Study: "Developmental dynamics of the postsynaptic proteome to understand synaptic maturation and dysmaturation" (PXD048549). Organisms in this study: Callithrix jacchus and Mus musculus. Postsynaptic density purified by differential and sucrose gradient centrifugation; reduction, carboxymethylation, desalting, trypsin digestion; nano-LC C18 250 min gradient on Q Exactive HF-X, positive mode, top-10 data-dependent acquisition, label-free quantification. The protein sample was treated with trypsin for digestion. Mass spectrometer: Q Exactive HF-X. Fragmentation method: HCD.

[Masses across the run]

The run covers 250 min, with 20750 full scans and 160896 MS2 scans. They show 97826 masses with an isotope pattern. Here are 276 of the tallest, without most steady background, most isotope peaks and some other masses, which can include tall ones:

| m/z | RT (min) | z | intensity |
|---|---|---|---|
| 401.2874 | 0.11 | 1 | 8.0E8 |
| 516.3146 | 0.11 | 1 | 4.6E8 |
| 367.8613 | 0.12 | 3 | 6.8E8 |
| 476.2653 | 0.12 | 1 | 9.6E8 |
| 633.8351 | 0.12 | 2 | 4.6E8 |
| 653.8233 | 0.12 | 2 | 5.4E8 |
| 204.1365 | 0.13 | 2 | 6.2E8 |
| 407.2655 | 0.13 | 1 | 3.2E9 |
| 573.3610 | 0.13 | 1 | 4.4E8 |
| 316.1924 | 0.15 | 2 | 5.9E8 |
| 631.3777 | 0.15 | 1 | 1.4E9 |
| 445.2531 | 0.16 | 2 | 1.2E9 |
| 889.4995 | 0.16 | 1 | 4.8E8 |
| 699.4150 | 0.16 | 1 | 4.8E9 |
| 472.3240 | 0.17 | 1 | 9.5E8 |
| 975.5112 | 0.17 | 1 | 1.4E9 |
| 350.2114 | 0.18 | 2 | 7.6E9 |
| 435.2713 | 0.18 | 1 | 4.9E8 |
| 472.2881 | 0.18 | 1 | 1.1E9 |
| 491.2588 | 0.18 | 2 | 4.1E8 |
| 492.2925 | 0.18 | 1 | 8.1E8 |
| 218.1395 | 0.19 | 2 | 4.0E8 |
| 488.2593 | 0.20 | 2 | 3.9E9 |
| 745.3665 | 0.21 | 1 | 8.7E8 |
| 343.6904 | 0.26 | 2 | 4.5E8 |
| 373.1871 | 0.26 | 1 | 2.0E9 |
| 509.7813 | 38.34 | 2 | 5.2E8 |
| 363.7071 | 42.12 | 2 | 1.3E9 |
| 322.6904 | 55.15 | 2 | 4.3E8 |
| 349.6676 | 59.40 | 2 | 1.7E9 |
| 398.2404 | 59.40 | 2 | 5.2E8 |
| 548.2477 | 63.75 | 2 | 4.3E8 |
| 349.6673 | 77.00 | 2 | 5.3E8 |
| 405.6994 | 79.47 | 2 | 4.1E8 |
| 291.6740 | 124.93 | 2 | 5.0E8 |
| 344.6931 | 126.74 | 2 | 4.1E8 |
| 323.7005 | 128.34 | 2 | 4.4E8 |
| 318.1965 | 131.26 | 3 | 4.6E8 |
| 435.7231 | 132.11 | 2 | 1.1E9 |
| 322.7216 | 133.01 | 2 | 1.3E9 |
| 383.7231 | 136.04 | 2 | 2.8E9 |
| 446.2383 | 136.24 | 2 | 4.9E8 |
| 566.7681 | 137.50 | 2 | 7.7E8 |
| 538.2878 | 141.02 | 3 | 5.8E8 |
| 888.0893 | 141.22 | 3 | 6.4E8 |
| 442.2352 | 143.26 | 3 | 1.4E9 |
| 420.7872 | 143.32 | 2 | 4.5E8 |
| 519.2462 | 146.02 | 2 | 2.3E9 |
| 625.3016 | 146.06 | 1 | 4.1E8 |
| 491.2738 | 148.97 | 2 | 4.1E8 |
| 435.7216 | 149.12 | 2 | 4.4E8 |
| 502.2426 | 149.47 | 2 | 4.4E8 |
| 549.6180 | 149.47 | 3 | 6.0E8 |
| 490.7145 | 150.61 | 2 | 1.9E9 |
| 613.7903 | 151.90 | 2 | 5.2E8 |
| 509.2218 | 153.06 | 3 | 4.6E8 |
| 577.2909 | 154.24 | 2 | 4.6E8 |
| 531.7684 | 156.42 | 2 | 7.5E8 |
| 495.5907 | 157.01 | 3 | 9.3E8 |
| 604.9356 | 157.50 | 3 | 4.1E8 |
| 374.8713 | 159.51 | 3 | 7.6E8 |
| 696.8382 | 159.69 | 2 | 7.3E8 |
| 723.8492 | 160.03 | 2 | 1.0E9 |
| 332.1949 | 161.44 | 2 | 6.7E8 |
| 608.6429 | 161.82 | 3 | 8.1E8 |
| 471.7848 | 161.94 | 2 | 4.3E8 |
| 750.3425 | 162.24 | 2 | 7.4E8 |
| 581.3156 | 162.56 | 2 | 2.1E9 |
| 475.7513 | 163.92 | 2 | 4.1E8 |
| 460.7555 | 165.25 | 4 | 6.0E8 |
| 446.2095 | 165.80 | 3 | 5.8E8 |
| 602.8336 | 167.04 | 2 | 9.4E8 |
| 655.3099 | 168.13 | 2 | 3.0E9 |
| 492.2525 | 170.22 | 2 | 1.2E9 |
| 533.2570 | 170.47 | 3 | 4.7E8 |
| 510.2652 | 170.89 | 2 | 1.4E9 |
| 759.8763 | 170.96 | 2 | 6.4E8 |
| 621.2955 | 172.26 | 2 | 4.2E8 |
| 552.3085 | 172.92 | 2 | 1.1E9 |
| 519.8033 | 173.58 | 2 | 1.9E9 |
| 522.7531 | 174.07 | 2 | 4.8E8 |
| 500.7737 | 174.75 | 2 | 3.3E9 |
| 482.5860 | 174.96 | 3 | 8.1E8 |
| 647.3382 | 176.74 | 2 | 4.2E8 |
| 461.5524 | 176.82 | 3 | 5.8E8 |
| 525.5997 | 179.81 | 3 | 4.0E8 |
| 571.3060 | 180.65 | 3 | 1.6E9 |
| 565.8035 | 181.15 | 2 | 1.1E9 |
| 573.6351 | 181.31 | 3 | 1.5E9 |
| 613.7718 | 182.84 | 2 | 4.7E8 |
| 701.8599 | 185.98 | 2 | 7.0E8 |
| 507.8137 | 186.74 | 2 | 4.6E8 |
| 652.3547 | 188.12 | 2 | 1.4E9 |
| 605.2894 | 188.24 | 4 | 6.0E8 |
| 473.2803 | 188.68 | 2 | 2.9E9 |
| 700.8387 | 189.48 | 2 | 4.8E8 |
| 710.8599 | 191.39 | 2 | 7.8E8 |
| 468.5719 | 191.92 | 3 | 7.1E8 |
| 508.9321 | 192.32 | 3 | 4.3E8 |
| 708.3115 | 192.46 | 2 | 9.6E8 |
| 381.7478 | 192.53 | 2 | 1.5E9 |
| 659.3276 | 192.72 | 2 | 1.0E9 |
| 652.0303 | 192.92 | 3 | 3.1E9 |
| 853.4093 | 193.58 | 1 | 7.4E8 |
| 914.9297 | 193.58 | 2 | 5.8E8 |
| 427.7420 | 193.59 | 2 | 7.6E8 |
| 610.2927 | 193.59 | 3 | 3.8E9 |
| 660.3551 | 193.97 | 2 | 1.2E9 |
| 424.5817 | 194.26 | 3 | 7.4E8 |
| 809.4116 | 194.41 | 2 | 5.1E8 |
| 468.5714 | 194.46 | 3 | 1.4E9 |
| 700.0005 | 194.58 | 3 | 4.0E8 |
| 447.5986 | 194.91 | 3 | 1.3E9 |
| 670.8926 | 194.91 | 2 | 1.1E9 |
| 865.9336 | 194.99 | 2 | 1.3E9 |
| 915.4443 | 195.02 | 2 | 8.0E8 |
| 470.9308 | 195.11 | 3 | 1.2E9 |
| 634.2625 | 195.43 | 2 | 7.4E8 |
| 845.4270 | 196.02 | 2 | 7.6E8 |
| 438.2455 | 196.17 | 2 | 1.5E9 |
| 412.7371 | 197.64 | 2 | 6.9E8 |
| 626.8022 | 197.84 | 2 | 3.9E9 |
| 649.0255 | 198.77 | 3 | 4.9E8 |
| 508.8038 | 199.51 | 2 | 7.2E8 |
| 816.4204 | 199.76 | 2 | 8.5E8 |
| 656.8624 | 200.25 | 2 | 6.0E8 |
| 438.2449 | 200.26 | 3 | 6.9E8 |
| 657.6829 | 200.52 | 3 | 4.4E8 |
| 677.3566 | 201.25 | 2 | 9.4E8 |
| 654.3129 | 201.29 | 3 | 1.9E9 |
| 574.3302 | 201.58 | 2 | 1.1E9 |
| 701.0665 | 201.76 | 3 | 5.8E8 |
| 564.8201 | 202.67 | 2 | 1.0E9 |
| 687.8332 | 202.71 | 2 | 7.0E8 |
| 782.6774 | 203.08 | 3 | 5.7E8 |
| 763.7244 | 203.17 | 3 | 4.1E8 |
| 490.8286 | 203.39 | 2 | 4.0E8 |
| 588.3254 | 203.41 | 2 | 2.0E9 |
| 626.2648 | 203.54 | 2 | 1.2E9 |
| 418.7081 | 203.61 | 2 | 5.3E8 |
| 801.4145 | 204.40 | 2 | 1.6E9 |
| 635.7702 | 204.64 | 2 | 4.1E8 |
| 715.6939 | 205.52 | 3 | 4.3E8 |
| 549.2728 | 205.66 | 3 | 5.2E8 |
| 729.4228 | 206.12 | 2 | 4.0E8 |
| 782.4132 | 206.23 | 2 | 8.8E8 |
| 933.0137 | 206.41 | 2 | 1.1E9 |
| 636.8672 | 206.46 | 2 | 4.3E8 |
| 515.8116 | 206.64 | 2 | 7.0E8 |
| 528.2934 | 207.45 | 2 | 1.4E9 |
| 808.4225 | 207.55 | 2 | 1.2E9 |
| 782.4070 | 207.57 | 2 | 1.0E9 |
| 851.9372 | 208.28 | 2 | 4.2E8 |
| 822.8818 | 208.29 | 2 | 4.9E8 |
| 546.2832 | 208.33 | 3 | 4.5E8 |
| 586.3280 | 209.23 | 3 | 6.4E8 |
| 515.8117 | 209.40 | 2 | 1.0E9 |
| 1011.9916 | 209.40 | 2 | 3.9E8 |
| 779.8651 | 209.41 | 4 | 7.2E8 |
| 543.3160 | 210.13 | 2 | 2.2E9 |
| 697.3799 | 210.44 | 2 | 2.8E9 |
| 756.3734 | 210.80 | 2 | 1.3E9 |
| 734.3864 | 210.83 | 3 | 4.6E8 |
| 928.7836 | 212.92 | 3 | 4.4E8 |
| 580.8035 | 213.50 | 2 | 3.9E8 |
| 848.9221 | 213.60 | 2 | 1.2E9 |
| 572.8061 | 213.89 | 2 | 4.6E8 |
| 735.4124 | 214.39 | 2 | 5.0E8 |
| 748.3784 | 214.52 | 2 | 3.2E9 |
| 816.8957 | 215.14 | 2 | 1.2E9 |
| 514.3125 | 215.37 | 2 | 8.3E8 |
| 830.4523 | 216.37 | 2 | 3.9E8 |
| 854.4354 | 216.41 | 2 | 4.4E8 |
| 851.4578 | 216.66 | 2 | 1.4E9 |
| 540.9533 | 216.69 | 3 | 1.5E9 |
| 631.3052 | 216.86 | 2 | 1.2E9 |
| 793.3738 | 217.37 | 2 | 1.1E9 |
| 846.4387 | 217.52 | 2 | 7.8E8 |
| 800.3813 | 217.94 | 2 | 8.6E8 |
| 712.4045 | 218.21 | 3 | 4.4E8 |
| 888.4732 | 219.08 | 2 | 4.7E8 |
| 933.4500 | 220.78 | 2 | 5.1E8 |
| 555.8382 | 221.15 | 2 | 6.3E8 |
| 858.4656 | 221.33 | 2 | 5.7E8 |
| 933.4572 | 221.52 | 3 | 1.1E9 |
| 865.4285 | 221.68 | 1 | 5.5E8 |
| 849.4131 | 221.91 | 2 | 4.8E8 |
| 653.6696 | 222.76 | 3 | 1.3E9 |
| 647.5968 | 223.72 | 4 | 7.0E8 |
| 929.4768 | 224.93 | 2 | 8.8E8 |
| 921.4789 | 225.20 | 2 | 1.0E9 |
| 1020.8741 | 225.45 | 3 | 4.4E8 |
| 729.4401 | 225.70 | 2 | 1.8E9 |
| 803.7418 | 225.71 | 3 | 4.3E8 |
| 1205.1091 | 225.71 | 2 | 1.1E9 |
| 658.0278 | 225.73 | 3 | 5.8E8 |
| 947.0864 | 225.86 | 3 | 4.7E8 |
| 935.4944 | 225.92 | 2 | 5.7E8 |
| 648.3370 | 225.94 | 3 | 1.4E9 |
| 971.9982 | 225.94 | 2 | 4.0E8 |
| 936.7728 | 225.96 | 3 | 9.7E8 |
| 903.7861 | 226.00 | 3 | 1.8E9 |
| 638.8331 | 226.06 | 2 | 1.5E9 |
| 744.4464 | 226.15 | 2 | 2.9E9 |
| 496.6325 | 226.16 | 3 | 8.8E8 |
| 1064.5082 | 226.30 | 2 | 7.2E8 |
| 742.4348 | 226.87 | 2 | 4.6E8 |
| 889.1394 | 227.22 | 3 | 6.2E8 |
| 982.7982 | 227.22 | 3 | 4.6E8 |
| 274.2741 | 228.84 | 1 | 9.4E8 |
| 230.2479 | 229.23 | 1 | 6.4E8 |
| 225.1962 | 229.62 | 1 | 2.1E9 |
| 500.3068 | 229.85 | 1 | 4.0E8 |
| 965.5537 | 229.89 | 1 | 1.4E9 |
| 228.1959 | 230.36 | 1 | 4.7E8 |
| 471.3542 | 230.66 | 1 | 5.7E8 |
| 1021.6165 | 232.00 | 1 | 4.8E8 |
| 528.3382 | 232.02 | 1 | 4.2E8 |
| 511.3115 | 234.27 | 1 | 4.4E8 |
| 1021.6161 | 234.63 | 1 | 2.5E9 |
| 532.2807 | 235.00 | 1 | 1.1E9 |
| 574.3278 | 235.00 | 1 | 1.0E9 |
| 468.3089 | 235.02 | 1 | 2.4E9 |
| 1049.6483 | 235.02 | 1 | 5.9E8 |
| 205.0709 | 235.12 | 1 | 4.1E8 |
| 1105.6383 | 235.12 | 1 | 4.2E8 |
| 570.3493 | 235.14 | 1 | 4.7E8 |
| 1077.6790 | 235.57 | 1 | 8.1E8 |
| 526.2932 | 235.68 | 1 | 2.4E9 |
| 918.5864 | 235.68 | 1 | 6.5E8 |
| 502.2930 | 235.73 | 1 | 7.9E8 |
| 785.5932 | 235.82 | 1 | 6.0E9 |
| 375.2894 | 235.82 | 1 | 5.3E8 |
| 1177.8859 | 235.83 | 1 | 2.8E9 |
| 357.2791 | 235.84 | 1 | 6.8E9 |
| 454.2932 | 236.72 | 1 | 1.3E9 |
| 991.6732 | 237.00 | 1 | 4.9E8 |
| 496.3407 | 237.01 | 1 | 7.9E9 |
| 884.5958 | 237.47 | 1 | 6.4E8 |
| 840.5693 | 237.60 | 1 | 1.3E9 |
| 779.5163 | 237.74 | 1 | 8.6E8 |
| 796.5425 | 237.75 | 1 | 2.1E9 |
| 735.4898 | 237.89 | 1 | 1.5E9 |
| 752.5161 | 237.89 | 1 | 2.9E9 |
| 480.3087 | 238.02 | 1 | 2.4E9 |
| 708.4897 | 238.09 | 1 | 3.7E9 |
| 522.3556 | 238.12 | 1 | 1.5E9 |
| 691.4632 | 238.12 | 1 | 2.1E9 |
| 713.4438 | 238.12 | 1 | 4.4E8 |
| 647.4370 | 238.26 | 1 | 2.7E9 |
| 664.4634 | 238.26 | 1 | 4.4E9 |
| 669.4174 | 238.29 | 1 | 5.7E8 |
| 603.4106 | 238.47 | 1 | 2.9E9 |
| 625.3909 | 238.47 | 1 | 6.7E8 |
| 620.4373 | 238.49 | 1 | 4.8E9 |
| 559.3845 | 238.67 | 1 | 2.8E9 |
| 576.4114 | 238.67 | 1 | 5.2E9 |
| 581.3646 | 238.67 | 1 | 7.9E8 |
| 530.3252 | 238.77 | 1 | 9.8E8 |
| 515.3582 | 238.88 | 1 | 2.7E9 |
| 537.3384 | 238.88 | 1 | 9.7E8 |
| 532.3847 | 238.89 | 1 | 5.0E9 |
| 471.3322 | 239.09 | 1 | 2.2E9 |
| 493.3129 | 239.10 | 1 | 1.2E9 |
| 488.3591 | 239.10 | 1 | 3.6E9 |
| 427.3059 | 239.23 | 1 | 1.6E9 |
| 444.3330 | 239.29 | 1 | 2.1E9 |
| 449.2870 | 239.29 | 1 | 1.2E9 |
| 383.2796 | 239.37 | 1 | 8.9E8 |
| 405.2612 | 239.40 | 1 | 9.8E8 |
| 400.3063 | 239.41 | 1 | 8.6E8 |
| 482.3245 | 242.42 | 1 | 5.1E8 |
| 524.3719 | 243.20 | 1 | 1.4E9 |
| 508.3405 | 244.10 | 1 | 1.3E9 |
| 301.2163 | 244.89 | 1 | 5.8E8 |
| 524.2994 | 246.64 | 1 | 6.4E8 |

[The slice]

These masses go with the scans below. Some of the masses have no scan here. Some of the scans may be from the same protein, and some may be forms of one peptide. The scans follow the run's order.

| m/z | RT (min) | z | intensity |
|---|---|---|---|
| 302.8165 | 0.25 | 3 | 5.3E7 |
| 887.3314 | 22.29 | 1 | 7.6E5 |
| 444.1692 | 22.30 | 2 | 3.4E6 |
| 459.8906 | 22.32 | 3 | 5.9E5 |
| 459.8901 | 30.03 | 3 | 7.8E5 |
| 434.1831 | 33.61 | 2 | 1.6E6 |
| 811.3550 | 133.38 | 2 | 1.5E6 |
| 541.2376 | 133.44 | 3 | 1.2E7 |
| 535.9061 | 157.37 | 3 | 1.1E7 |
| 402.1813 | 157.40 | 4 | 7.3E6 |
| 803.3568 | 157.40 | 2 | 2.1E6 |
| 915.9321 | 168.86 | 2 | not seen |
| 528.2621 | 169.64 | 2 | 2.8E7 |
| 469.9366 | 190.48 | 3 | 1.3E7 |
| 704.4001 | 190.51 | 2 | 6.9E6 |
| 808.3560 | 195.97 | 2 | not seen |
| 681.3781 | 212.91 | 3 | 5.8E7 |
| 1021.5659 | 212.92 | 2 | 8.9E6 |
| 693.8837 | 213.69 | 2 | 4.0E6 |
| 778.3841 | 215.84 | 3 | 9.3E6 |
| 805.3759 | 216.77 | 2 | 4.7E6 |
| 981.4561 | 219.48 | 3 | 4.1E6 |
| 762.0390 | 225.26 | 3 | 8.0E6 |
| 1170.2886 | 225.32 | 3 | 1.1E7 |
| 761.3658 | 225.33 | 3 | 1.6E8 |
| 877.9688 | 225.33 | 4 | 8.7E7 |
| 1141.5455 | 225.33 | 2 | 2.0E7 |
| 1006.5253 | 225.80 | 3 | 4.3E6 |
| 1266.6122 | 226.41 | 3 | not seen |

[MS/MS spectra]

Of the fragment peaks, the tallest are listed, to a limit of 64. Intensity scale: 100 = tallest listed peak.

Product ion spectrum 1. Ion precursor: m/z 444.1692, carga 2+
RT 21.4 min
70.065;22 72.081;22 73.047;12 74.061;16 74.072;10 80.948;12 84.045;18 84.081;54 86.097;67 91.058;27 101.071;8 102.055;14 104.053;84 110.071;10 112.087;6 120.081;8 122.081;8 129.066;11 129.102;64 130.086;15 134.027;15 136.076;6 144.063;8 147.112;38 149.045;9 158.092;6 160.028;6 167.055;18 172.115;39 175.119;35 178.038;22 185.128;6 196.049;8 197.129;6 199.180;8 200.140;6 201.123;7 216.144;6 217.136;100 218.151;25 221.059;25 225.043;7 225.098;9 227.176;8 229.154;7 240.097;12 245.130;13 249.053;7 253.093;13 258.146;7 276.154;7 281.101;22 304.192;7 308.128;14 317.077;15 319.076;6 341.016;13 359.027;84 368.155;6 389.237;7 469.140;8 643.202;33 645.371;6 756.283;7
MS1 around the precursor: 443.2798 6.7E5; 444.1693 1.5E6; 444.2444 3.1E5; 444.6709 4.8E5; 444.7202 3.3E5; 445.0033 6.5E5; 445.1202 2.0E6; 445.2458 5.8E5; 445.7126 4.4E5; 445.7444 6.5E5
Matches:
* MLSSC(+58.01)C(+58.01)K | 0.99
Protein: Syntaxin-binding protein 1 (Stxbp1, O08599, Mus musculus)
What each peak is: a2 217.14, Imm-M 104.05, Imm-L/I 86.10, y1-H2O 129.10, Imm-K-NH3 84.08, y1 147.11, y5 643.20, y1-NH3 130.09, y2 308.13, b2 245.13, y3 469.14, y6 756.28

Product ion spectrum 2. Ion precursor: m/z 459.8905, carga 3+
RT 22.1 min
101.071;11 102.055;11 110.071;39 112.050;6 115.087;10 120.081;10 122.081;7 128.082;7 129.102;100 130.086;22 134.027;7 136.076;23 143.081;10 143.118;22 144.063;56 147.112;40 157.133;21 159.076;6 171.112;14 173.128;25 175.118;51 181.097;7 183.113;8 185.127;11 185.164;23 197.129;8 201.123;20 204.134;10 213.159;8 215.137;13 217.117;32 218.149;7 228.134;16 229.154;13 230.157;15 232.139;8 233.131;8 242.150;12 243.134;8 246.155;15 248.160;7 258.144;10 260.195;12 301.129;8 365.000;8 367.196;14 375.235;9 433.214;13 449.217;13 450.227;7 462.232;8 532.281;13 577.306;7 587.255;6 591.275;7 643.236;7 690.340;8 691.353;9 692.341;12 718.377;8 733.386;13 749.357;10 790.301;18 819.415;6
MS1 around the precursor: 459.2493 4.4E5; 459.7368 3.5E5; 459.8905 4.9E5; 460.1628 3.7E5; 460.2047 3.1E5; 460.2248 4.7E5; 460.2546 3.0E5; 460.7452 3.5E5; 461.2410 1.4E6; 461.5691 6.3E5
Matches:
* HYQGTVDKLC(+58.01)R | 0.99
Protein: Syntaxin-binding protein 1 (Stxbp1, O08599, Mus musculus)
What each peak is: y1 175.12, Imm-H 110.07, Imm-Y 136.08, y3 449.22, y5 692.34, Imm-Q 101.07, b2 301.13, y4 577.31, b5 587.26

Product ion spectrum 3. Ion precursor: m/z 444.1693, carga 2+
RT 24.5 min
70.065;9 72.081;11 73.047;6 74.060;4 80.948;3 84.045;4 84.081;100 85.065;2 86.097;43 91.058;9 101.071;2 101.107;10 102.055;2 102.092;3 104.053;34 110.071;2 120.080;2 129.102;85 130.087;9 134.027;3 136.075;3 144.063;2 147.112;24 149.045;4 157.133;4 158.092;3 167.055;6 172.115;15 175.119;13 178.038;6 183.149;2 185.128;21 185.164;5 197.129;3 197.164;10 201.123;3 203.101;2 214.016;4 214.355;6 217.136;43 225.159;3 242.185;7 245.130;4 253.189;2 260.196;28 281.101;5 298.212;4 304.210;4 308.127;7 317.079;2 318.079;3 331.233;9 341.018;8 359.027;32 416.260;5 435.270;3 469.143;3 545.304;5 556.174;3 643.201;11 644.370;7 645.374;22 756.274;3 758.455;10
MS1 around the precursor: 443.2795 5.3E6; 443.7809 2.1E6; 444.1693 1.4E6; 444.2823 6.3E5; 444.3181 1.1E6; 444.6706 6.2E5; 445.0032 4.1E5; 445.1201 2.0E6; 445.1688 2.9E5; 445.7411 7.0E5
The same precursor as scan 1, but 3 min later. The peaks in common include that scan's b2, y1, y2, y3 and y5.
Matches:
* MLSSC(+58.01)C(+58.01)K | 0.98
Protein: Syntaxin-binding protein 1 (Stxbp1, O08599, Mus musculus)
What each peak is: Imm-K-NH3 84.08, y1-H2O 129.10, a2 217.14, Imm-L/I 86.10, Imm-M 104.05, y1 147.11, y5 643.20, Imm-K 101.11, y1-NH3 130.09, y2 308.13, b2 245.13, y4 556.17, y3 469.14

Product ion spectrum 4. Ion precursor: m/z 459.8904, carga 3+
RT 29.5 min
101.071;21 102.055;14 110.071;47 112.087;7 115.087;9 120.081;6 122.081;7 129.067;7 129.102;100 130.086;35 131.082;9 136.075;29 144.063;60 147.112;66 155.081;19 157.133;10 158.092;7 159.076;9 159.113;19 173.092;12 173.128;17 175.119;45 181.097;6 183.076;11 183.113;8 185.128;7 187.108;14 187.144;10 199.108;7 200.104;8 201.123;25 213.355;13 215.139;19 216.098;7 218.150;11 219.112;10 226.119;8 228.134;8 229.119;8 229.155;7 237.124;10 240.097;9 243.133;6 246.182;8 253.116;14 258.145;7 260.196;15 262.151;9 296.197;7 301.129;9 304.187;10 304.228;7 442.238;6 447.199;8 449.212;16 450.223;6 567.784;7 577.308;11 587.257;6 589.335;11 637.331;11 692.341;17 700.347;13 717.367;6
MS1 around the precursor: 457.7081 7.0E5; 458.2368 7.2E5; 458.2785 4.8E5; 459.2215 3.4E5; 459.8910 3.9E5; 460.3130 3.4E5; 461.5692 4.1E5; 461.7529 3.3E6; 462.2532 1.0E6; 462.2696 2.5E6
Same precursor as scan 2, but 7 min later. Shared peaks include scan 2's b2, b5, y1, y3, y4 and y5.
Matches:
* HYQGTVDKLC(+58.01)R | 0.98
Protein: Syntaxin-binding protein 1 (Stxbp1, O08599, Mus musculus)
What each peak is: Imm-H 110.07, y1 175.12, Imm-Y 136.08, Imm-Q 101.07, y5 692.34, y3 449.21, y4 577.31, b2 301.13, Imm-R-NH3 112.09, y1-NH3 158.09, b5 587.26

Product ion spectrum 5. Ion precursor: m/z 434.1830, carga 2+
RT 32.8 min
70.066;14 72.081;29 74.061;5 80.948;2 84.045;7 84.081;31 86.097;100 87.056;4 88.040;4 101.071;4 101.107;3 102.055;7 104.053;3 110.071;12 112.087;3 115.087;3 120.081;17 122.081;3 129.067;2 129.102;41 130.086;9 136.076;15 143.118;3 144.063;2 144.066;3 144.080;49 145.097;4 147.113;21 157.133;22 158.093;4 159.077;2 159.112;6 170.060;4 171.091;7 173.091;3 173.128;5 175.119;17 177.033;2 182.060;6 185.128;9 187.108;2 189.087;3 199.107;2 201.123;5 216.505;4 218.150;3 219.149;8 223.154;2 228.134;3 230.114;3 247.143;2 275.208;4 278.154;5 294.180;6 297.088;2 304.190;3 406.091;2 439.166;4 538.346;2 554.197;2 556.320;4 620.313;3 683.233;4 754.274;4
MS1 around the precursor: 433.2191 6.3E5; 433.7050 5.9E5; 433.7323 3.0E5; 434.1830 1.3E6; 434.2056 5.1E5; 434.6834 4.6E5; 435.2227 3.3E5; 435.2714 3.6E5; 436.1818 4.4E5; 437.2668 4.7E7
Matches:
* LAEDC(+58.01)MK | 0.90
Protein: Syntaxin-binding protein 1 (Stxbp1, O08599, Mus musculus)
What each peak is: Imm-L/I 86.10, y1-H2O 129.10, Imm-K-NH3 84.08, a2 157.13, y1 147.11, b2 185.13, y1-NH3 130.09, Imm-E-H2O 84.05, Imm-E 102.06, y2 278.15, y6 754.27, Imm-D 88.04, y5 683.23, y3 439.17, Imm-K 101.11, Imm-M 104.05, y4 554.20, int(EDC(+58.01)) 406.09

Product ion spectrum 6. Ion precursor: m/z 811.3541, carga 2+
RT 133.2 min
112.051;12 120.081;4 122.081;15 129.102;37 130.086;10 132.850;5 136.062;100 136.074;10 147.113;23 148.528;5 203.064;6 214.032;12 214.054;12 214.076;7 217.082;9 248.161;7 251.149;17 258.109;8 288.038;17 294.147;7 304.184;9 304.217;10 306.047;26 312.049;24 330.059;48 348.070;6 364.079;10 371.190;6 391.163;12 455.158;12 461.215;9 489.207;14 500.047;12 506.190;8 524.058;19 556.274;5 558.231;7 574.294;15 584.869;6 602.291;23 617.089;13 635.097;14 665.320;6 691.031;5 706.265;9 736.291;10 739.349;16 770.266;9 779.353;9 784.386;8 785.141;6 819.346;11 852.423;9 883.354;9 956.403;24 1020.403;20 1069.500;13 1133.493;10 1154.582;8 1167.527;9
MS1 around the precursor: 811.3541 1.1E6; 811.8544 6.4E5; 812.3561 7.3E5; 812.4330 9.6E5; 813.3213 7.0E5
Matches:
* YSTHLHLAEDC(+58.01)M(+15.99)K | 0.99
Protein: Syntaxin-binding protein 1 (Stxbp1, O08599, Mus musculus)
What each peak is: y1-H2O 129.10, y1 147.11, b5 602.29, y8 1020.40, b6 739.35, a5 574.29, b4 489.21, y9-CH4SO 1069.50, y3-CH4SO 391.16, y3 455.16, y9 1133.49, Imm-Y 136.07, y1-NH3 130.09, a4 461.22, b10 1167.53, y6-CH4SO 706.27, y6 770.27, y7 883.35, precursor-CH4SO 2+ 779.35, y4-CH4SO 506.19, y2 294.15

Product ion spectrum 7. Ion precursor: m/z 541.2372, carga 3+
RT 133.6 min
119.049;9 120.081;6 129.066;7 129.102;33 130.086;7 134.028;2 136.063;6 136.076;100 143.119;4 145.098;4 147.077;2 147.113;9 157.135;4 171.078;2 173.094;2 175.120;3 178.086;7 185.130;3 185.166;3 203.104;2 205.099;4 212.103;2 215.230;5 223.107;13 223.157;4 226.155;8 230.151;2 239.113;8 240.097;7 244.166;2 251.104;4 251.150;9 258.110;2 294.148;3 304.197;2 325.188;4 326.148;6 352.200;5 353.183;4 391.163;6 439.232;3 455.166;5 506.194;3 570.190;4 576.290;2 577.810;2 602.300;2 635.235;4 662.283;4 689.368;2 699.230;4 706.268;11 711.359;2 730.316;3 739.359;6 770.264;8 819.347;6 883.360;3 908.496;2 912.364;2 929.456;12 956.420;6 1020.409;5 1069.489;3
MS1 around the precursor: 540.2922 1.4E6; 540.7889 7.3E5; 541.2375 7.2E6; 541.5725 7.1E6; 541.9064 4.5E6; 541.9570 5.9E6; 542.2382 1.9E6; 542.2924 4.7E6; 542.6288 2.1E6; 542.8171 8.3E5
The same neutral mass as scan 6, in a different charge state and at about the same time. Shared peaks include that scan's b5, b6, y1, y2, y3, y6, y7 and y8.
Matches:
* YSTHLHLAEDC(+58.01)M(+15.99)K | 0.99
Protein: Syntaxin-binding protein 1 (Stxbp1, O08599, Mus musculus)
What each peak is: Imm-Y 136.08, y1-H2O 129.10, a2 223.11, y6-CH4SO 706.27, y1 147.11, int(HL) 251.15, int(TH) 239.11, y6 770.26, y1-NH3 130.09, y8-CH4SO 956.42, int(STH) 326.15, b6 739.36, y3-CH4SO 391.16, int(THL) 352.20, y3 455.17, y8 1020.41, y5-CH4SO 635.24, y5 699.23, b2 251.10, int(LA-CO) 157.14, int(HL-CO) 223.16, y4 570.19, int(STHL) 439.23, int(LA) 185.13, y4-CH4SO 506.19, y7 883.36, y2 294.15, a6 711.36, y2-CH4SO 230.15, b5 602.30

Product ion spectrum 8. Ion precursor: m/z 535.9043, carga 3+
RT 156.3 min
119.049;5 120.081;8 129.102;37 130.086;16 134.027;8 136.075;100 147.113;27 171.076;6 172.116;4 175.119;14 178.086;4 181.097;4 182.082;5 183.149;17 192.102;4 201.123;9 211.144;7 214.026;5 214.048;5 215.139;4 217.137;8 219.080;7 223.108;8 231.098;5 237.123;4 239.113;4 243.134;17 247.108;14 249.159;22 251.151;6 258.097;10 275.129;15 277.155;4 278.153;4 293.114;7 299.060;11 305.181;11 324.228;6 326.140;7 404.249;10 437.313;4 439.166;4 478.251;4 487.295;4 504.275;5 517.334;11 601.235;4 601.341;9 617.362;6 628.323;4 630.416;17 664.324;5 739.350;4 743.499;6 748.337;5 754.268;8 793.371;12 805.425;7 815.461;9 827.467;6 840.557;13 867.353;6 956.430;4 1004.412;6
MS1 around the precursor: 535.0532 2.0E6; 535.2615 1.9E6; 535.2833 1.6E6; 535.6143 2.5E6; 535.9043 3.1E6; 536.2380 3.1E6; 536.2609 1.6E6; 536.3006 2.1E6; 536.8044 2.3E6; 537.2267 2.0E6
Relative to scan 7, the neutral mass is about 16.00 Da lighter. Recurring here: scan 7's b6 and y1. Moved by the same mass: that scan's y2 to 278.15, y3 to 439.17, y6 to 754.27, y7 to 867.35, y8 to 1004.41.
Matches:
* YSTHLHLAEDC(+58.01)MK | 0.99
Protein: Syntaxin-binding protein 1 (Stxbp1, O08599, Mus musculus)
What each peak is: Imm-Y 136.08, y1-H2O 129.10, y1 147.11, y1-NH3 130.09, y6 754.27, a2 223.11, y8 1004.41, y7 867.35, y3 439.17, y2 278.15, b6 739.35

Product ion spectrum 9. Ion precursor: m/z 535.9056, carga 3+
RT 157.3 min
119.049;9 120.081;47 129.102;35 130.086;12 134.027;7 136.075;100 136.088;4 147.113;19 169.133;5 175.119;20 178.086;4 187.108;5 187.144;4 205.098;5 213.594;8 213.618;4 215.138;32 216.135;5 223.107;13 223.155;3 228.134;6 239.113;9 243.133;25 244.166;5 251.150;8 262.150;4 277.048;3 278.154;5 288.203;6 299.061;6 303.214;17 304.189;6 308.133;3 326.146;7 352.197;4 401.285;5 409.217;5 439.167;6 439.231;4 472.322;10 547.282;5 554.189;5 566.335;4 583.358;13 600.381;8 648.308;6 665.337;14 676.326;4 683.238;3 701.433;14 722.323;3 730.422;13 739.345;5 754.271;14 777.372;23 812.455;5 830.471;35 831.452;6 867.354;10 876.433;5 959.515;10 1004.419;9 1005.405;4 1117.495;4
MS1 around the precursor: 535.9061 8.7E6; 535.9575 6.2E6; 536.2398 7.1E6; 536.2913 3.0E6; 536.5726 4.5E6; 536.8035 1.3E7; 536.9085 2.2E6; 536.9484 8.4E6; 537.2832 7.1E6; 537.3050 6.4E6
The same precursor as scan 8. The peaks in common include scan 8's b6, y1, y2, y3, y6, y7 and y8.
Matches:
* YSTHLHLAEDC(+58.01)MK | 0.99
Protein: Syntaxin-binding protein 1 (Stxbp1, O08599, Mus musculus)
What each peak is: Imm-Y 136.08, y1-H2O 129.10, y1 147.11, y6 754.27, a2 223.11, y1-NH3 130.09, y7 867.35, y8 1004.42, int(STH) 326.15, y3 439.17, y4 554.19, y2 278.15, b6 739.35, int(THL) 352.20, int(STHL) 439.23, y9 1117.50, int(STH-H2O) 308.13, y5 683.24
Further peaks fit a co-eluting peptide: LEETQALLR (2+), giving y1 175.12, b2 243.13, y2 288.20, y3 401.29, y4 472.32, y5 600.38, y6 701.43, y7 830.47, y8 959.52

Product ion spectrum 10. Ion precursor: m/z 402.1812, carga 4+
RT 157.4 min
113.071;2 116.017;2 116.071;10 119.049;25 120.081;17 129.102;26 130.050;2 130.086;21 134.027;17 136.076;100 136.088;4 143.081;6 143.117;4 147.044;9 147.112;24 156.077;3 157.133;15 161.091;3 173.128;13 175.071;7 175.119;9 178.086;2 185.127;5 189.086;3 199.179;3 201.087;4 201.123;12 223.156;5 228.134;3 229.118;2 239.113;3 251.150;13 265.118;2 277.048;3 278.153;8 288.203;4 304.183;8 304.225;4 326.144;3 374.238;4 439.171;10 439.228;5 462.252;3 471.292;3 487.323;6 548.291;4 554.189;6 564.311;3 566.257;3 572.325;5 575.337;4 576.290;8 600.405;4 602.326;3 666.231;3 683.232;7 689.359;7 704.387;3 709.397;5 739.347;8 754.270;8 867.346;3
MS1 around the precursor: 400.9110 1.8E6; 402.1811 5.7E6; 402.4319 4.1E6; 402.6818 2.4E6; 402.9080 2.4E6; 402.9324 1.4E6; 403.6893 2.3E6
The same neutral mass as scan 9, in a different charge state and at about the same time. The peaks in common include scan 9's b6, y1, y2, y3, y4, y5, y6 and y7.
Matches:
* YSTHLHLAEDC(+58.01)MK | 0.99
Protein: Syntaxin-binding protein 1 (Stxbp1, O08599, Mus musculus)
What each peak is: Imm-Y 136.08, y1-H2O 129.10, y1 147.11, y1-NH3 130.09, y3 439.17, y2 278.15, y6 754.27, b6 739.35, y5 683.23, y4 554.19, int(STHL) 439.23, y7 867.35, int(STH) 326.14

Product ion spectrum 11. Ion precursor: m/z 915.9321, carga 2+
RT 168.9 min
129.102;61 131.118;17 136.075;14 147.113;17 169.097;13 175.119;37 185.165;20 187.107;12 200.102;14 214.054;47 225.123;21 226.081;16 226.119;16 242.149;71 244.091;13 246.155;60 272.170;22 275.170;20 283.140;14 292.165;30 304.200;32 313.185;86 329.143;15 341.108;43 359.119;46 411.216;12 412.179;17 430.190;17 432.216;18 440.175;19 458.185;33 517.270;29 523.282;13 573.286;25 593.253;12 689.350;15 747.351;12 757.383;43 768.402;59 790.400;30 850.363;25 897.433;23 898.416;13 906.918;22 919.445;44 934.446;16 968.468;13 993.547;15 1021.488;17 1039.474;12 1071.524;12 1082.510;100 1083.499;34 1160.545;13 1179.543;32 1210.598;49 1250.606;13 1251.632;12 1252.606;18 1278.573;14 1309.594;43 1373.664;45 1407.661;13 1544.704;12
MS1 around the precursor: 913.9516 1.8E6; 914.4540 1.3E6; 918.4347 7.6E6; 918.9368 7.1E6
Matches:
* ENDVYKYETSGIGEAR | 0.99
Protein: Syntaxin-binding protein 1 (Stxbp1, O08599, Mus musculus)
What each peak is: y10 1082.51, y2 246.16, y11 1210.60, b3 359.12, y12 1373.66, y9 919.45, b3-H2O 341.11, y1 175.12, b4 458.19, y8 790.40, precursor-H2O 2+ 906.92, b4-H2O 440.18, y4 432.22, a4 430.19, b2-H2O 226.08, int(NDV) 329.14, y7 689.35, Imm-Y 136.08, b2 244.09

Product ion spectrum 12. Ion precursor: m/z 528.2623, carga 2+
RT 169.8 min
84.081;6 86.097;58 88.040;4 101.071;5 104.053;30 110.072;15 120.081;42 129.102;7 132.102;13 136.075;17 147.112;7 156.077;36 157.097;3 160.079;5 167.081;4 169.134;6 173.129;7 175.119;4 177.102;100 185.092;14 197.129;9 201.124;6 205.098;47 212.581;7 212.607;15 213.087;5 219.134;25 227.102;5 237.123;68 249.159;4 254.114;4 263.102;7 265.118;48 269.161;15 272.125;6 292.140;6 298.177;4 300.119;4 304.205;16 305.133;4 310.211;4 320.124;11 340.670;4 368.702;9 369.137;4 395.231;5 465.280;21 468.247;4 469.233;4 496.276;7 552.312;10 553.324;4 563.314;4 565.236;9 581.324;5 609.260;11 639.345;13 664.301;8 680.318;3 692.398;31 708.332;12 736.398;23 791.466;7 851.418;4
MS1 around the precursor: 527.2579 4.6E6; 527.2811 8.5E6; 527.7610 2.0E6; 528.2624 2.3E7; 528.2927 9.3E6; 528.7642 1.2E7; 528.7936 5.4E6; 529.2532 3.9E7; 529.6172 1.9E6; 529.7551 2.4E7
Matches:
* GFDPSSPVLH | 0.99
Protein: Syntaxin-binding protein 1 (Stxbp1, O08599, Mus musculus)
What each peak is: a2 177.10, Imm-L/I 86.10, b2 205.10, Imm-F 120.08, y1 156.08, y7 736.40, y4 465.28, y2 269.16, Imm-H 110.07, int(PS) 185.09, y6 639.35, b3 320.12, y5 552.31, int(PV) 197.13, y7 2+ 368.70, int(FD) 263.10, int(PV-CO) 169.13, int(PSS) 272.13, int(DP) 213.09, int(PSSPVL) 581.32, int(PSS-H2O) 254.11, y8 851.42, int(PSSPV) 468.25, Imm-D 88.04, int(PS-H2O) 167.08, int(DPS) 300.12, int(PVL) 310.21, int(PS-CO) 157.10

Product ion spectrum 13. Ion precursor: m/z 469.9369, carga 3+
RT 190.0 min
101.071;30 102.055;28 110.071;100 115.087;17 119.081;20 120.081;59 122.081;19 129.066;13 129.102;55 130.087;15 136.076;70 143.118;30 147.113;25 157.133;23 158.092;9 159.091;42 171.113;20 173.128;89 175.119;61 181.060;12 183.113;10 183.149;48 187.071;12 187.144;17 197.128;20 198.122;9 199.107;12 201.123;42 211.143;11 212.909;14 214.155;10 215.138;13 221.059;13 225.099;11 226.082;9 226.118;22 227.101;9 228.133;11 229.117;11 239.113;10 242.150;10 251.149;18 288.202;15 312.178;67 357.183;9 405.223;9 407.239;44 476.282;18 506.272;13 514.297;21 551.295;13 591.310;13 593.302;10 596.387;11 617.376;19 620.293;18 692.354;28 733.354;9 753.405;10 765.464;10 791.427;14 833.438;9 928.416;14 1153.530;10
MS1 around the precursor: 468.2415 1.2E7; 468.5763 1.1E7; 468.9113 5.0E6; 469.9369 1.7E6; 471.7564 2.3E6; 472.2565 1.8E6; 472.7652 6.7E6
Matches:
* HLGVPIVTDSTLR | 0.99
Protein: Syntaxin-binding protein 1 (Stxbp1, O08599, Mus musculus)
What each peak is: Imm-H 110.07, y1 175.12, b4 407.24, y6 692.35, b6 617.38, b2 251.15, y4 476.28, y2 288.20, y7 791.43, y5 591.31, y1-NH3 158.09

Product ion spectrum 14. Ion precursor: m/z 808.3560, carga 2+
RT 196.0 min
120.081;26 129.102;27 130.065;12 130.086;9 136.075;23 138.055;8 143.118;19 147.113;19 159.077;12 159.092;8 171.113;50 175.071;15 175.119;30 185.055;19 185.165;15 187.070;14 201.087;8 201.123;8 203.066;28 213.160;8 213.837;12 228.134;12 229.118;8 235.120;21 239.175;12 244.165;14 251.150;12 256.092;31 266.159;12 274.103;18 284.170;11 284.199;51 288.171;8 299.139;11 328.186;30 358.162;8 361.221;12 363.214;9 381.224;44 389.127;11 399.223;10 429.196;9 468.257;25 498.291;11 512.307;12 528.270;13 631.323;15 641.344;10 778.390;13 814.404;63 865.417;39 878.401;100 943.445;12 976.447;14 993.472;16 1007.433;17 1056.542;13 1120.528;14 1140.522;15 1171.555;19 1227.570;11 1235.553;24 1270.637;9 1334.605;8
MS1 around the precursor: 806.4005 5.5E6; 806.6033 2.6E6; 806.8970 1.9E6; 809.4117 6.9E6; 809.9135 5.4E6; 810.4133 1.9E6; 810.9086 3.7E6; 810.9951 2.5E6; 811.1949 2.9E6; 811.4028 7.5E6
Matches:
* DSADSFQSFYSPHK | 0.99
Protein: Syntaxin-binding protein 1 (Stxbp1, O08599, Mus musculus)
What each peak is: y3 381.22, y7 865.42, b3-H2O 256.09, b2 203.07, y1-H2O 129.10, Imm-F 120.08, y4 468.26, Imm-Y 136.08, b2-H2O 185.06, y1 147.11, b3 274.10, y8 993.47, a2 175.07, y5 631.32, y8-NH3 976.45, y6 778.39, y2-H2O 266.16, y2 284.17, y10 1227.57, b4 389.13, y1-NH3 130.09, y3-H2O 363.21

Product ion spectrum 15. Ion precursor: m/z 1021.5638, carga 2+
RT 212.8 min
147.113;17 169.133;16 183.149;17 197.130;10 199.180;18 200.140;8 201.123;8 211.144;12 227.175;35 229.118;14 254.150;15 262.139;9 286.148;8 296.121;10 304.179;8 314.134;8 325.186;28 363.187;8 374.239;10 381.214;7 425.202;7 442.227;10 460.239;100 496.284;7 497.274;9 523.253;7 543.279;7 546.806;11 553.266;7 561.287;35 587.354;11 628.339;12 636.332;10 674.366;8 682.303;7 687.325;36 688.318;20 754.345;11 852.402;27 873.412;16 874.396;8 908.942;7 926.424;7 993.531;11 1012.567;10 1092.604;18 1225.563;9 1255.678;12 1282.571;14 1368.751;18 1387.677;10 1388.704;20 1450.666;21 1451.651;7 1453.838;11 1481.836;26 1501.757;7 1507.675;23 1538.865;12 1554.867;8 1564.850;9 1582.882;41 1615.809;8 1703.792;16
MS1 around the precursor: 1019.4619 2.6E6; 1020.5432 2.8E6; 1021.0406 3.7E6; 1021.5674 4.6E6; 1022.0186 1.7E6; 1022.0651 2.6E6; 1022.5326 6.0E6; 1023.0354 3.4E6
Matches:
* REPLPSLEAVYLITPSEK | 0.99
Protein: Syntaxin-binding protein 1 (Stxbp1, O08599, Mus musculus)
What each peak is: y4 460.24, b14 1582.88, y5 561.29, b13 1481.84, b10 1092.60, b12 1368.75, y1 147.11, b11 1255.68, b11 2+ 628.34, a13 1453.84, b10 2+ 546.81, b9 993.53, int(PSE-H2O) 296.12, y4-H2O 442.23, b9 2+ 497.27, b2 286.15, int(PSE) 314.13, y6 674.37, y3 363.19, b4 496.28, y5-H2O 543.28

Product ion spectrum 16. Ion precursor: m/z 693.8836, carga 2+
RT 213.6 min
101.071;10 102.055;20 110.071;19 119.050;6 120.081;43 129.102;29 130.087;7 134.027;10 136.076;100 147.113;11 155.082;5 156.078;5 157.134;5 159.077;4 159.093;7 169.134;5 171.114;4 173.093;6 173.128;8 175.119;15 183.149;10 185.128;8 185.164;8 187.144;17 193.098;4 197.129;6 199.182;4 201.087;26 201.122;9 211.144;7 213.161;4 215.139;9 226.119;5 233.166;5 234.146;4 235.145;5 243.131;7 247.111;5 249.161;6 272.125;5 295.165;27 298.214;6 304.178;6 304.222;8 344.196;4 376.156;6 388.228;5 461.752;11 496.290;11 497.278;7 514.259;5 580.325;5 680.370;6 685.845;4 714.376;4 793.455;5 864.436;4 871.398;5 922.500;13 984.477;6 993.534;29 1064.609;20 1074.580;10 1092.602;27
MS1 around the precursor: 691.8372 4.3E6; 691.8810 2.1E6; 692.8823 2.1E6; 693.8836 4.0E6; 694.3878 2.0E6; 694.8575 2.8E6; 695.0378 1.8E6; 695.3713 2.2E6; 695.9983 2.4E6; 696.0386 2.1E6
Against scan 15, this peptide measures about 655.36 Da lighter. Recurring here: scan 15's b4, b9 and b10.
Matches:
* REPLPSLEAVYL | 0.99
Protein: Syntaxin-binding protein 1 (Stxbp1, O08599, Mus musculus)
What each peak is: Imm-Y 136.08, b9 993.53, y2 295.17, b10 1092.60, Imm-E 102.06, a10 1064.61, b8 922.50, b4 496.29, b8 2+ 461.75, b6 680.37, b7 793.46, b7-H2O 2+ 388.23

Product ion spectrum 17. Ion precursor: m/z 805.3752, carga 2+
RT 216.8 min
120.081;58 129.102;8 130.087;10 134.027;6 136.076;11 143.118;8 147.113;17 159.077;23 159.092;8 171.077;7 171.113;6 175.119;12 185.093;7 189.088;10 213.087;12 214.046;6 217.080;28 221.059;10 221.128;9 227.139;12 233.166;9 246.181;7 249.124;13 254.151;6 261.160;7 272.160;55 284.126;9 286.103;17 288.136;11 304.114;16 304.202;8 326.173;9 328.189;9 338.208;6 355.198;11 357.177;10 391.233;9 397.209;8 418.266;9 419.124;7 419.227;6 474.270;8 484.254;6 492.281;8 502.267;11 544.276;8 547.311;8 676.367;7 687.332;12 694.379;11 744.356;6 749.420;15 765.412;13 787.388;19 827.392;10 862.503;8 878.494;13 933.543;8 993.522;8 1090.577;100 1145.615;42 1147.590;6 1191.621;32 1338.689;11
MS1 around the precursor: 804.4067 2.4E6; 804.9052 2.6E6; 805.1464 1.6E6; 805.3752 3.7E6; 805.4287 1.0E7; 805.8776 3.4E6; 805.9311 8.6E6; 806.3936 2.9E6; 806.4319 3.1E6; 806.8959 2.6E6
Matches:
* TDSC(+58.01)PDALFNELVK | 0.99
Protein: Syntaxin-binding protein 1 (Stxbp1, O08599, Mus musculus)
What each peak is: Imm-F 120.08, y10 1145.62, b2 217.08, b3-H2O 286.10, y1 147.11, b3 304.11, y6 749.42, y1-NH3 130.09, a2 189.09, int(NEL) 357.18, int(PDA) 284.13, int(PDALF) 544.28, y8 933.54, y1-H2O 129.10, y7 862.50, int(PDAL) 397.21, y2 246.18

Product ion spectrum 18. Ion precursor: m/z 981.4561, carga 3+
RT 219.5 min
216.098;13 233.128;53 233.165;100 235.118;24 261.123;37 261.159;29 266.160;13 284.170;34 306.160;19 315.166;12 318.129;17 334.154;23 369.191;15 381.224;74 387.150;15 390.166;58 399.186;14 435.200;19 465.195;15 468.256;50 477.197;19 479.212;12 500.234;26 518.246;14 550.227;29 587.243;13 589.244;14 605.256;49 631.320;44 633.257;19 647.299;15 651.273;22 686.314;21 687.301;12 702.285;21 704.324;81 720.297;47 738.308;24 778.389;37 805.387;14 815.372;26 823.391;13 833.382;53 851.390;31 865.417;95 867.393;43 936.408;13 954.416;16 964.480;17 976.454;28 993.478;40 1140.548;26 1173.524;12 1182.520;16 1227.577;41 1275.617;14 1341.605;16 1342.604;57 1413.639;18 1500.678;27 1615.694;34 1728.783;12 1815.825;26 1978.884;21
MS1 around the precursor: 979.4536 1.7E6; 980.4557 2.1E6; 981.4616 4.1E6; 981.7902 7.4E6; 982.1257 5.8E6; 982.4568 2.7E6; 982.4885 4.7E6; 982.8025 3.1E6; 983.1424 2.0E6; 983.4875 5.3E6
Relative to scan 14, the neutral mass is about 1326.65 Da heavier. The peaks in common include that scan's y2, y3, y4, y5, y6, y8 and y10.
Matches:
* FLPYESQVYSLDSADSFQSFYSPHK | 0.99
Protein: Syntaxin-binding protein 1 (Stxbp1, O08599, Mus musculus)
What each peak is: a2 233.17, b7 865.42, int(PYESQV) 704.32, y3 381.22, int(PYE) 390.17, y11 1342.60, int(PY-CO) 233.13, y4 468.26, int(PYESQ) 605.26, y5 631.32, y10 1227.58, y8 993.48, y6 778.39, int(PY) 261.12, y14 1615.69, y2 284.17, b2 261.16, y8-NH3 976.45, y13 1500.68, y9 1140.55, y16 1815.83, int(PH) 235.12, y17 1978.88, int(PYES) 477.20, y12 1413.64, b8 964.48, y23 2+ 1341.61, int(SQ) 216.10, y2-H2O 266.16, int(YSLD) 479.21, int(SQV) 315.17, y15 1728.78

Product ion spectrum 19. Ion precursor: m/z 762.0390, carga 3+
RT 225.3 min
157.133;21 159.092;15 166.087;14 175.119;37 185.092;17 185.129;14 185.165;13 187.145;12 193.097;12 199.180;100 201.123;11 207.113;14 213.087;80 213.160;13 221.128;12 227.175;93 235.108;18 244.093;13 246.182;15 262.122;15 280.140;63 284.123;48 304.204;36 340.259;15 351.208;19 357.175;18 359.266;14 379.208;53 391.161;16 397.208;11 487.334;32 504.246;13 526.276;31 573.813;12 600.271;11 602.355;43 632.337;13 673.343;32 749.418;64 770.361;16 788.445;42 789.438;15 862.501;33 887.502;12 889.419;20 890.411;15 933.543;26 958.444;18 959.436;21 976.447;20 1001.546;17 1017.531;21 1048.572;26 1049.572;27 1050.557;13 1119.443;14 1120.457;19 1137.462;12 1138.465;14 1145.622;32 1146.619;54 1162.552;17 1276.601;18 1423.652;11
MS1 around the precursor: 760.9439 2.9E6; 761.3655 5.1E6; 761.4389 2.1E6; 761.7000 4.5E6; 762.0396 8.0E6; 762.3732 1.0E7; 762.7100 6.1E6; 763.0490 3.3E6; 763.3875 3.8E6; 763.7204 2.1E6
Matches:
* AAHVFFTDSC(+58.01)PDALFNELVK at M+2 | 0.90
Protein: Syntaxin-binding protein 1 (Stxbp1, O08599, Mus musculus)
What each peak is: y6 749.42, b3 280.14, y10 M+1 1146.62, b4 379.21, int(PDA) 284.12, y5 602.36, y7 862.50, y10 1145.62, b6 673.34, b5 526.28, y9 M+1 1049.57, y8 933.54, y9 1048.57, b9 976.45, b8 889.42, b9-H2O 958.44, int(NEL) 357.18, int(FNE) 391.16, y2 246.18, y3 359.27, b10 M+1 1138.47, b10-H2O 1119.44, int(LFNE) 504.25, b10 1137.46, int(PDAL) 397.21

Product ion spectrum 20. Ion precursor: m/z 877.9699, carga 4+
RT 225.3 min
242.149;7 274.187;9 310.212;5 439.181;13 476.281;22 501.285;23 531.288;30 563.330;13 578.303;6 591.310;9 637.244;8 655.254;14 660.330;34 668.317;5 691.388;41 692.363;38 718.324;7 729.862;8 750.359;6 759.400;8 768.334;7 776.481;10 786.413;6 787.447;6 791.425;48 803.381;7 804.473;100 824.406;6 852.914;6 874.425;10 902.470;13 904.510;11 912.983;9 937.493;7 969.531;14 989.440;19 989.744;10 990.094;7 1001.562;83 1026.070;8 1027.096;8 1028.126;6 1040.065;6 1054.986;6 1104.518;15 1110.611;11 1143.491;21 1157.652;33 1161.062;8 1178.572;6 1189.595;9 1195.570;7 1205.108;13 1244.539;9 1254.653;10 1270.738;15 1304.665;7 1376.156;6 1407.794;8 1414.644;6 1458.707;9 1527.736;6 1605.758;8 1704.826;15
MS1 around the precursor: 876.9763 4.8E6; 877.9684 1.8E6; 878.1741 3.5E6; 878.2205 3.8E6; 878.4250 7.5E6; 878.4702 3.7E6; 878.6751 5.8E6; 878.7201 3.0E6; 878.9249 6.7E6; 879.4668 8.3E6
Compared with scan 13, the neutral mass is about 2101.06 Da heavier. Shared peaks include scan 13's y4, y5, y6 and y7.
Matches:
* LIQHAQIPPEDSEIITNMAHLGVPIVTDSTLR | 0.99
Protein: Syntaxin-binding protein 1 (Stxbp1, O08599, Mus musculus)
What each peak is: b7 804.47, y9 1001.56, y7 791.43, b6 691.39, y6 692.36, y11 1157.65, y9 2+ 501.29, y4 476.28, y12 1270.74, y18 2+ 969.53, int(PPEDSE) 655.25, int(PPED) 439.18, y25 3+ 902.47, b22 2+ 1205.11, b5 563.33, y8 904.51, a7 776.48, b23 2+ 1254.65, y5 591.31, y17 2+ 912.98, b13 1458.71, y13 1407.79, b13 2+ 729.86, y19 2+ 1026.07, y24 2+ 1304.67, int(IQ) 242.15, b14 2+ 786.41, b7-NH3 787.45, int(VPI) 310.21

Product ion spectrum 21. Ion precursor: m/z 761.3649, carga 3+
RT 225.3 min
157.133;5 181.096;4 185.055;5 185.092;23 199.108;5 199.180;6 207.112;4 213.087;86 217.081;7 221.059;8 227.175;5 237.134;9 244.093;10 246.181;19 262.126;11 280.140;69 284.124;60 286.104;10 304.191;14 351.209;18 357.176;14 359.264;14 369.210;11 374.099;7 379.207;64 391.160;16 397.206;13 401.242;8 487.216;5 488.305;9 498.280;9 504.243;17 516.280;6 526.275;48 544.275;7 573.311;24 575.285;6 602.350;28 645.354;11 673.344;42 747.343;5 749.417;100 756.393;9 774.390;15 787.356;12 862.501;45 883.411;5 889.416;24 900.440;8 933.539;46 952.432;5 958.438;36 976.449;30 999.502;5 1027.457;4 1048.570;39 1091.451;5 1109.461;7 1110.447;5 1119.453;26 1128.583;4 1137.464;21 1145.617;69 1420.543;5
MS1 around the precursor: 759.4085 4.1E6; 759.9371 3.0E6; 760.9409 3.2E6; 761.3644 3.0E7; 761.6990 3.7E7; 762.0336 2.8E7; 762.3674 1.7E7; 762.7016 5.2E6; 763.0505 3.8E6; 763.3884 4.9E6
Against scan 17, this peptide measures about 672.34 Da heavier. The peaks in common include scan 17's y2, y6, y7, y8 and y10. Shifted by that mass: that scan's b2 to 889.42 (b8 here), b3 to 976.45 (b9 here).
Matches:
* AAHVFFTDSC(+58.01)PDALFNELVK | 0.99
Protein: Syntaxin-binding protein 1 (Stxbp1, O08599, Mus musculus)
What each peak is: y6 749.42, int(PD) 213.09, y10 1145.62, b3 280.14, b4 379.21, int(PDA) 284.12, b5 526.28, y8 933.54, y7 862.50, b6 673.34, y9 1048.57, b9-H2O 958.44, b9 976.45, y5 602.35, b10-H2O 1119.45, b8 889.42, y10 2+ 573.31, int(PD-CO) 185.09, b10 1137.46, y2 246.18, int(LFNE) 504.24, int(FNE) 391.16, b7 774.39, int(NEL) 357.18, y3 359.26, int(PDAL) 397.21, b3-H2O 262.13, int(NE) 244.09, int(HV) 237.13, y4 488.31, a5 498.28, int(PDALF) 544.28, int(TD) 217.08, int(C(+58.01)PD) 374.10, y16 2+ 952.43, y10-NH3 1128.58

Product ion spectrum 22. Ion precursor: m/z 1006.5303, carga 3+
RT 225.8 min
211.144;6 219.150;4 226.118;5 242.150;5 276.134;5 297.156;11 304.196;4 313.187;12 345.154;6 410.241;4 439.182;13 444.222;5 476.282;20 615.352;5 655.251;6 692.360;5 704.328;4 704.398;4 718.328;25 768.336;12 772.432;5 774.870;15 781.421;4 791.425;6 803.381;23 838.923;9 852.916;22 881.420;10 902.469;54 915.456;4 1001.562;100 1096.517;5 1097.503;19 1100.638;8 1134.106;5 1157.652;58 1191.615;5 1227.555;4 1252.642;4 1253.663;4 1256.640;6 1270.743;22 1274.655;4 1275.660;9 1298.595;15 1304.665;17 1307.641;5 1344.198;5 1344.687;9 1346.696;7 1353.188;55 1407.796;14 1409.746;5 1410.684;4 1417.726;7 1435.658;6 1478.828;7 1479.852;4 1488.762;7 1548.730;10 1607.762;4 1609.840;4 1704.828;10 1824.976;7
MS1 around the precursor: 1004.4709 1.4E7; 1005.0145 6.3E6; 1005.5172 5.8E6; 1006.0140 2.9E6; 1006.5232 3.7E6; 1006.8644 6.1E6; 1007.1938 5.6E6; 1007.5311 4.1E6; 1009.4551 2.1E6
Against scan 20, the neutral mass is about 491.28 Da lighter. Shared peaks include scan 20's y6, y7, y9, y11, y12, y13, y24 2+ and y25 3+. Moved by the same mass: that scan's b7 to 313.19 (b3 here).
Matches:
* AQIPPEDSEIITNMAHLGVPIVTDSTLR | 0.99
Protein: Syntaxin-binding protein 1 (Stxbp1, O08599, Mus musculus)
What each peak is: y9 1001.56, y11 1157.65, y25 2+ 1353.19, y25 3+ 902.47, y12 1270.74, y4 476.28, y24 2+ 1304.67, y13 1407.80, int(PPED) 439.18, b3 313.19, y25-NH3 2+ 1344.69, y10 1100.64, y14 1478.83, y17 1824.98, int(IP) 211.14, y7 791.43, y6 692.36, y26 2+ 1409.75, y21 2+ 1134.11, y25-H2O 2+ 1344.20, y22 2+ 1191.62, int(QI) 242.15, b4 410.24, y13 2+ 704.40

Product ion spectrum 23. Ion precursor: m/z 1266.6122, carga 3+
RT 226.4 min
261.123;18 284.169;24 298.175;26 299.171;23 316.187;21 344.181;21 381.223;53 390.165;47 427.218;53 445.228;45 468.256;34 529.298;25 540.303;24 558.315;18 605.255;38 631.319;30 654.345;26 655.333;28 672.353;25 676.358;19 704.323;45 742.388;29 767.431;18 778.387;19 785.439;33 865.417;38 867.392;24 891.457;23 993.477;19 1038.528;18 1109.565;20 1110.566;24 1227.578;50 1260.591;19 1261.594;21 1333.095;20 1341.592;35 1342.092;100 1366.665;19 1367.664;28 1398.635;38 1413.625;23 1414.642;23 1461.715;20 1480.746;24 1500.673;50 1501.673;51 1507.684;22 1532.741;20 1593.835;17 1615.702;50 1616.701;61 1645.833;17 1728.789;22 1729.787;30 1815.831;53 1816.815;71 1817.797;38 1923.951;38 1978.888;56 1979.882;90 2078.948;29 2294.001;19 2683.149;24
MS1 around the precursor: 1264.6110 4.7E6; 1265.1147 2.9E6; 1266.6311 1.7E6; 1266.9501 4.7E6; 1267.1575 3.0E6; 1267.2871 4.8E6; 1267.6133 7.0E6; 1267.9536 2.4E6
Against scan 18, the neutral mass is about 855.47 Da heavier. Shared peaks include scan 18's y10, y12, y13, y14, y15, y16, y17 and y23 2+.
Matches:
* TLTEINIAFLPYESQVYSLDSADSFQSFYSPHK | 0.99
Protein: Syntaxin-binding protein 1 (Stxbp1, O08599, Mus musculus)
What each peak is: y23 2+ M+1 1342.09, y17 M+1 1979.88, y14 M+1 1616.70, y17 1978.89, y16 1815.83, y3 381.22, b4-H2O 427.22, y13 M+1 1501.67, y14 1615.70, y10 1227.58, y13 1500.67, int(PYE) 390.17, b4 445.23, int(PYESQV) 704.32, y7 865.42, int(PYESQ) 605.26, y23 2+ 1341.59, y4 468.26, b7 785.44, y15 M+1 1729.79, y5 631.32, b6-NH3 655.33, b3-H2O 298.18, b6-H2O 654.35, b6 672.35, y2 284.17, b5-H2O 540.30, int(NIA) 299.17, y12 1413.63, y15 1728.79, int(LTE) 344.18, b3 316.19, y23-NH3 2+ 1333.10, y8 993.48, y6 778.39, precursor-H2O 3+ 1260.59, b7-H2O 767.43, b5 558.32, int(PY) 261.12

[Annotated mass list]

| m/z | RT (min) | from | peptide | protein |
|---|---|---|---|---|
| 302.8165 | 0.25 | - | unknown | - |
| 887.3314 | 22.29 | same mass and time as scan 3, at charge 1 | MLSSC(+58.01)C(+58.01)K | Stxbp1 |
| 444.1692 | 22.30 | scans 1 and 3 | MLSSC(+58.01)C(+58.01)K | Stxbp1 |
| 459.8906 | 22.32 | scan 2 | HYQGTVDKLC(+58.01)R | Stxbp1 |
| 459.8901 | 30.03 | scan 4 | HYQGTVDKLC(+58.01)R | Stxbp1 |
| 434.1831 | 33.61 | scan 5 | LAEDC(+58.01)MK | Stxbp1 |
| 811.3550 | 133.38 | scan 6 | YSTHLHLAEDC(+58.01)M(+15.99)K | Stxbp1 |
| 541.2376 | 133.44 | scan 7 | YSTHLHLAEDC(+58.01)M(+15.99)K | Stxbp1 |
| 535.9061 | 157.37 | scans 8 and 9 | YSTHLHLAEDC(+58.01)MK | Stxbp1 |
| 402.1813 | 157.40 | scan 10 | YSTHLHLAEDC(+58.01)MK | Stxbp1 |
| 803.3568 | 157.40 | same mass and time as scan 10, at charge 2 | YSTHLHLAEDC(+58.01)MK | Stxbp1 |
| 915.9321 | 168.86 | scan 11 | ENDVYKYETSGIGEAR | Stxbp1 |
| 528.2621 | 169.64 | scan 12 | GFDPSSPVLH | Stxbp1 |
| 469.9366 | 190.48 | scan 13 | HLGVPIVTDSTLR | Stxbp1 |
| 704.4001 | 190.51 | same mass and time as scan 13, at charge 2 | HLGVPIVTDSTLR | Stxbp1 |
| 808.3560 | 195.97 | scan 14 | DSADSFQSFYSPHK | Stxbp1 |
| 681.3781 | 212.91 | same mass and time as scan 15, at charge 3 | REPLPSLEAVYLITPSEK | Stxbp1 |
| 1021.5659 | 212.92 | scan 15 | REPLPSLEAVYLITPSEK | Stxbp1 |
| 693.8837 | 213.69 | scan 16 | REPLPSLEAVYL | Stxbp1 |
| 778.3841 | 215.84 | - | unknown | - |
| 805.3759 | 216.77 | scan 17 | TDSC(+58.01)PDALFNELVK | Stxbp1 |
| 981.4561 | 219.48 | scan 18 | FLPYESQVYSLDSADSFQSFYSPHK | Stxbp1 |
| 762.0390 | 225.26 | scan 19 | AAHVFFTDSC(+58.01)PDALFNELVK at M+2 | Stxbp1 |
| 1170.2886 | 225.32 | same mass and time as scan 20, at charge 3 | LIQHAQIPPEDSEIITNMAHLGVPIVTDSTLR | Stxbp1 |
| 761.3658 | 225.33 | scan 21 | AAHVFFTDSC(+58.01)PDALFNELVK | Stxbp1 |
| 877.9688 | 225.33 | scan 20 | LIQHAQIPPEDSEIITNMAHLGVPIVTDSTLR | Stxbp1 |
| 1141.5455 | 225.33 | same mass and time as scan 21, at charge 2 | AAHVFFTDSC(+58.01)PDALFNELVK | Stxbp1 |
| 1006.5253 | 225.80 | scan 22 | AQIPPEDSEIITNMAHLGVPIVTDSTLR | Stxbp1 |
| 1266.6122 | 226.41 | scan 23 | TLTEINIAFLPYESQVYSLDSADSFQSFYSPHK | Stxbp1 |

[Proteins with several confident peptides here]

- Scans 1, 2, 3, 4, 5, 6, 7, 8, 9, 10, 11, 12, 13, 14, 15, 16, 17, 18, 19, 20, 21, 22 and 23: 16 peptides of Syntaxin-binding protein 1 (Stxbp1, O08599, Mus musculus). These scans cover residues 40-46, 65-82, 101-120, 129-161, 236-245, 260-275, 344-367 and 426-457 of its 594 residues.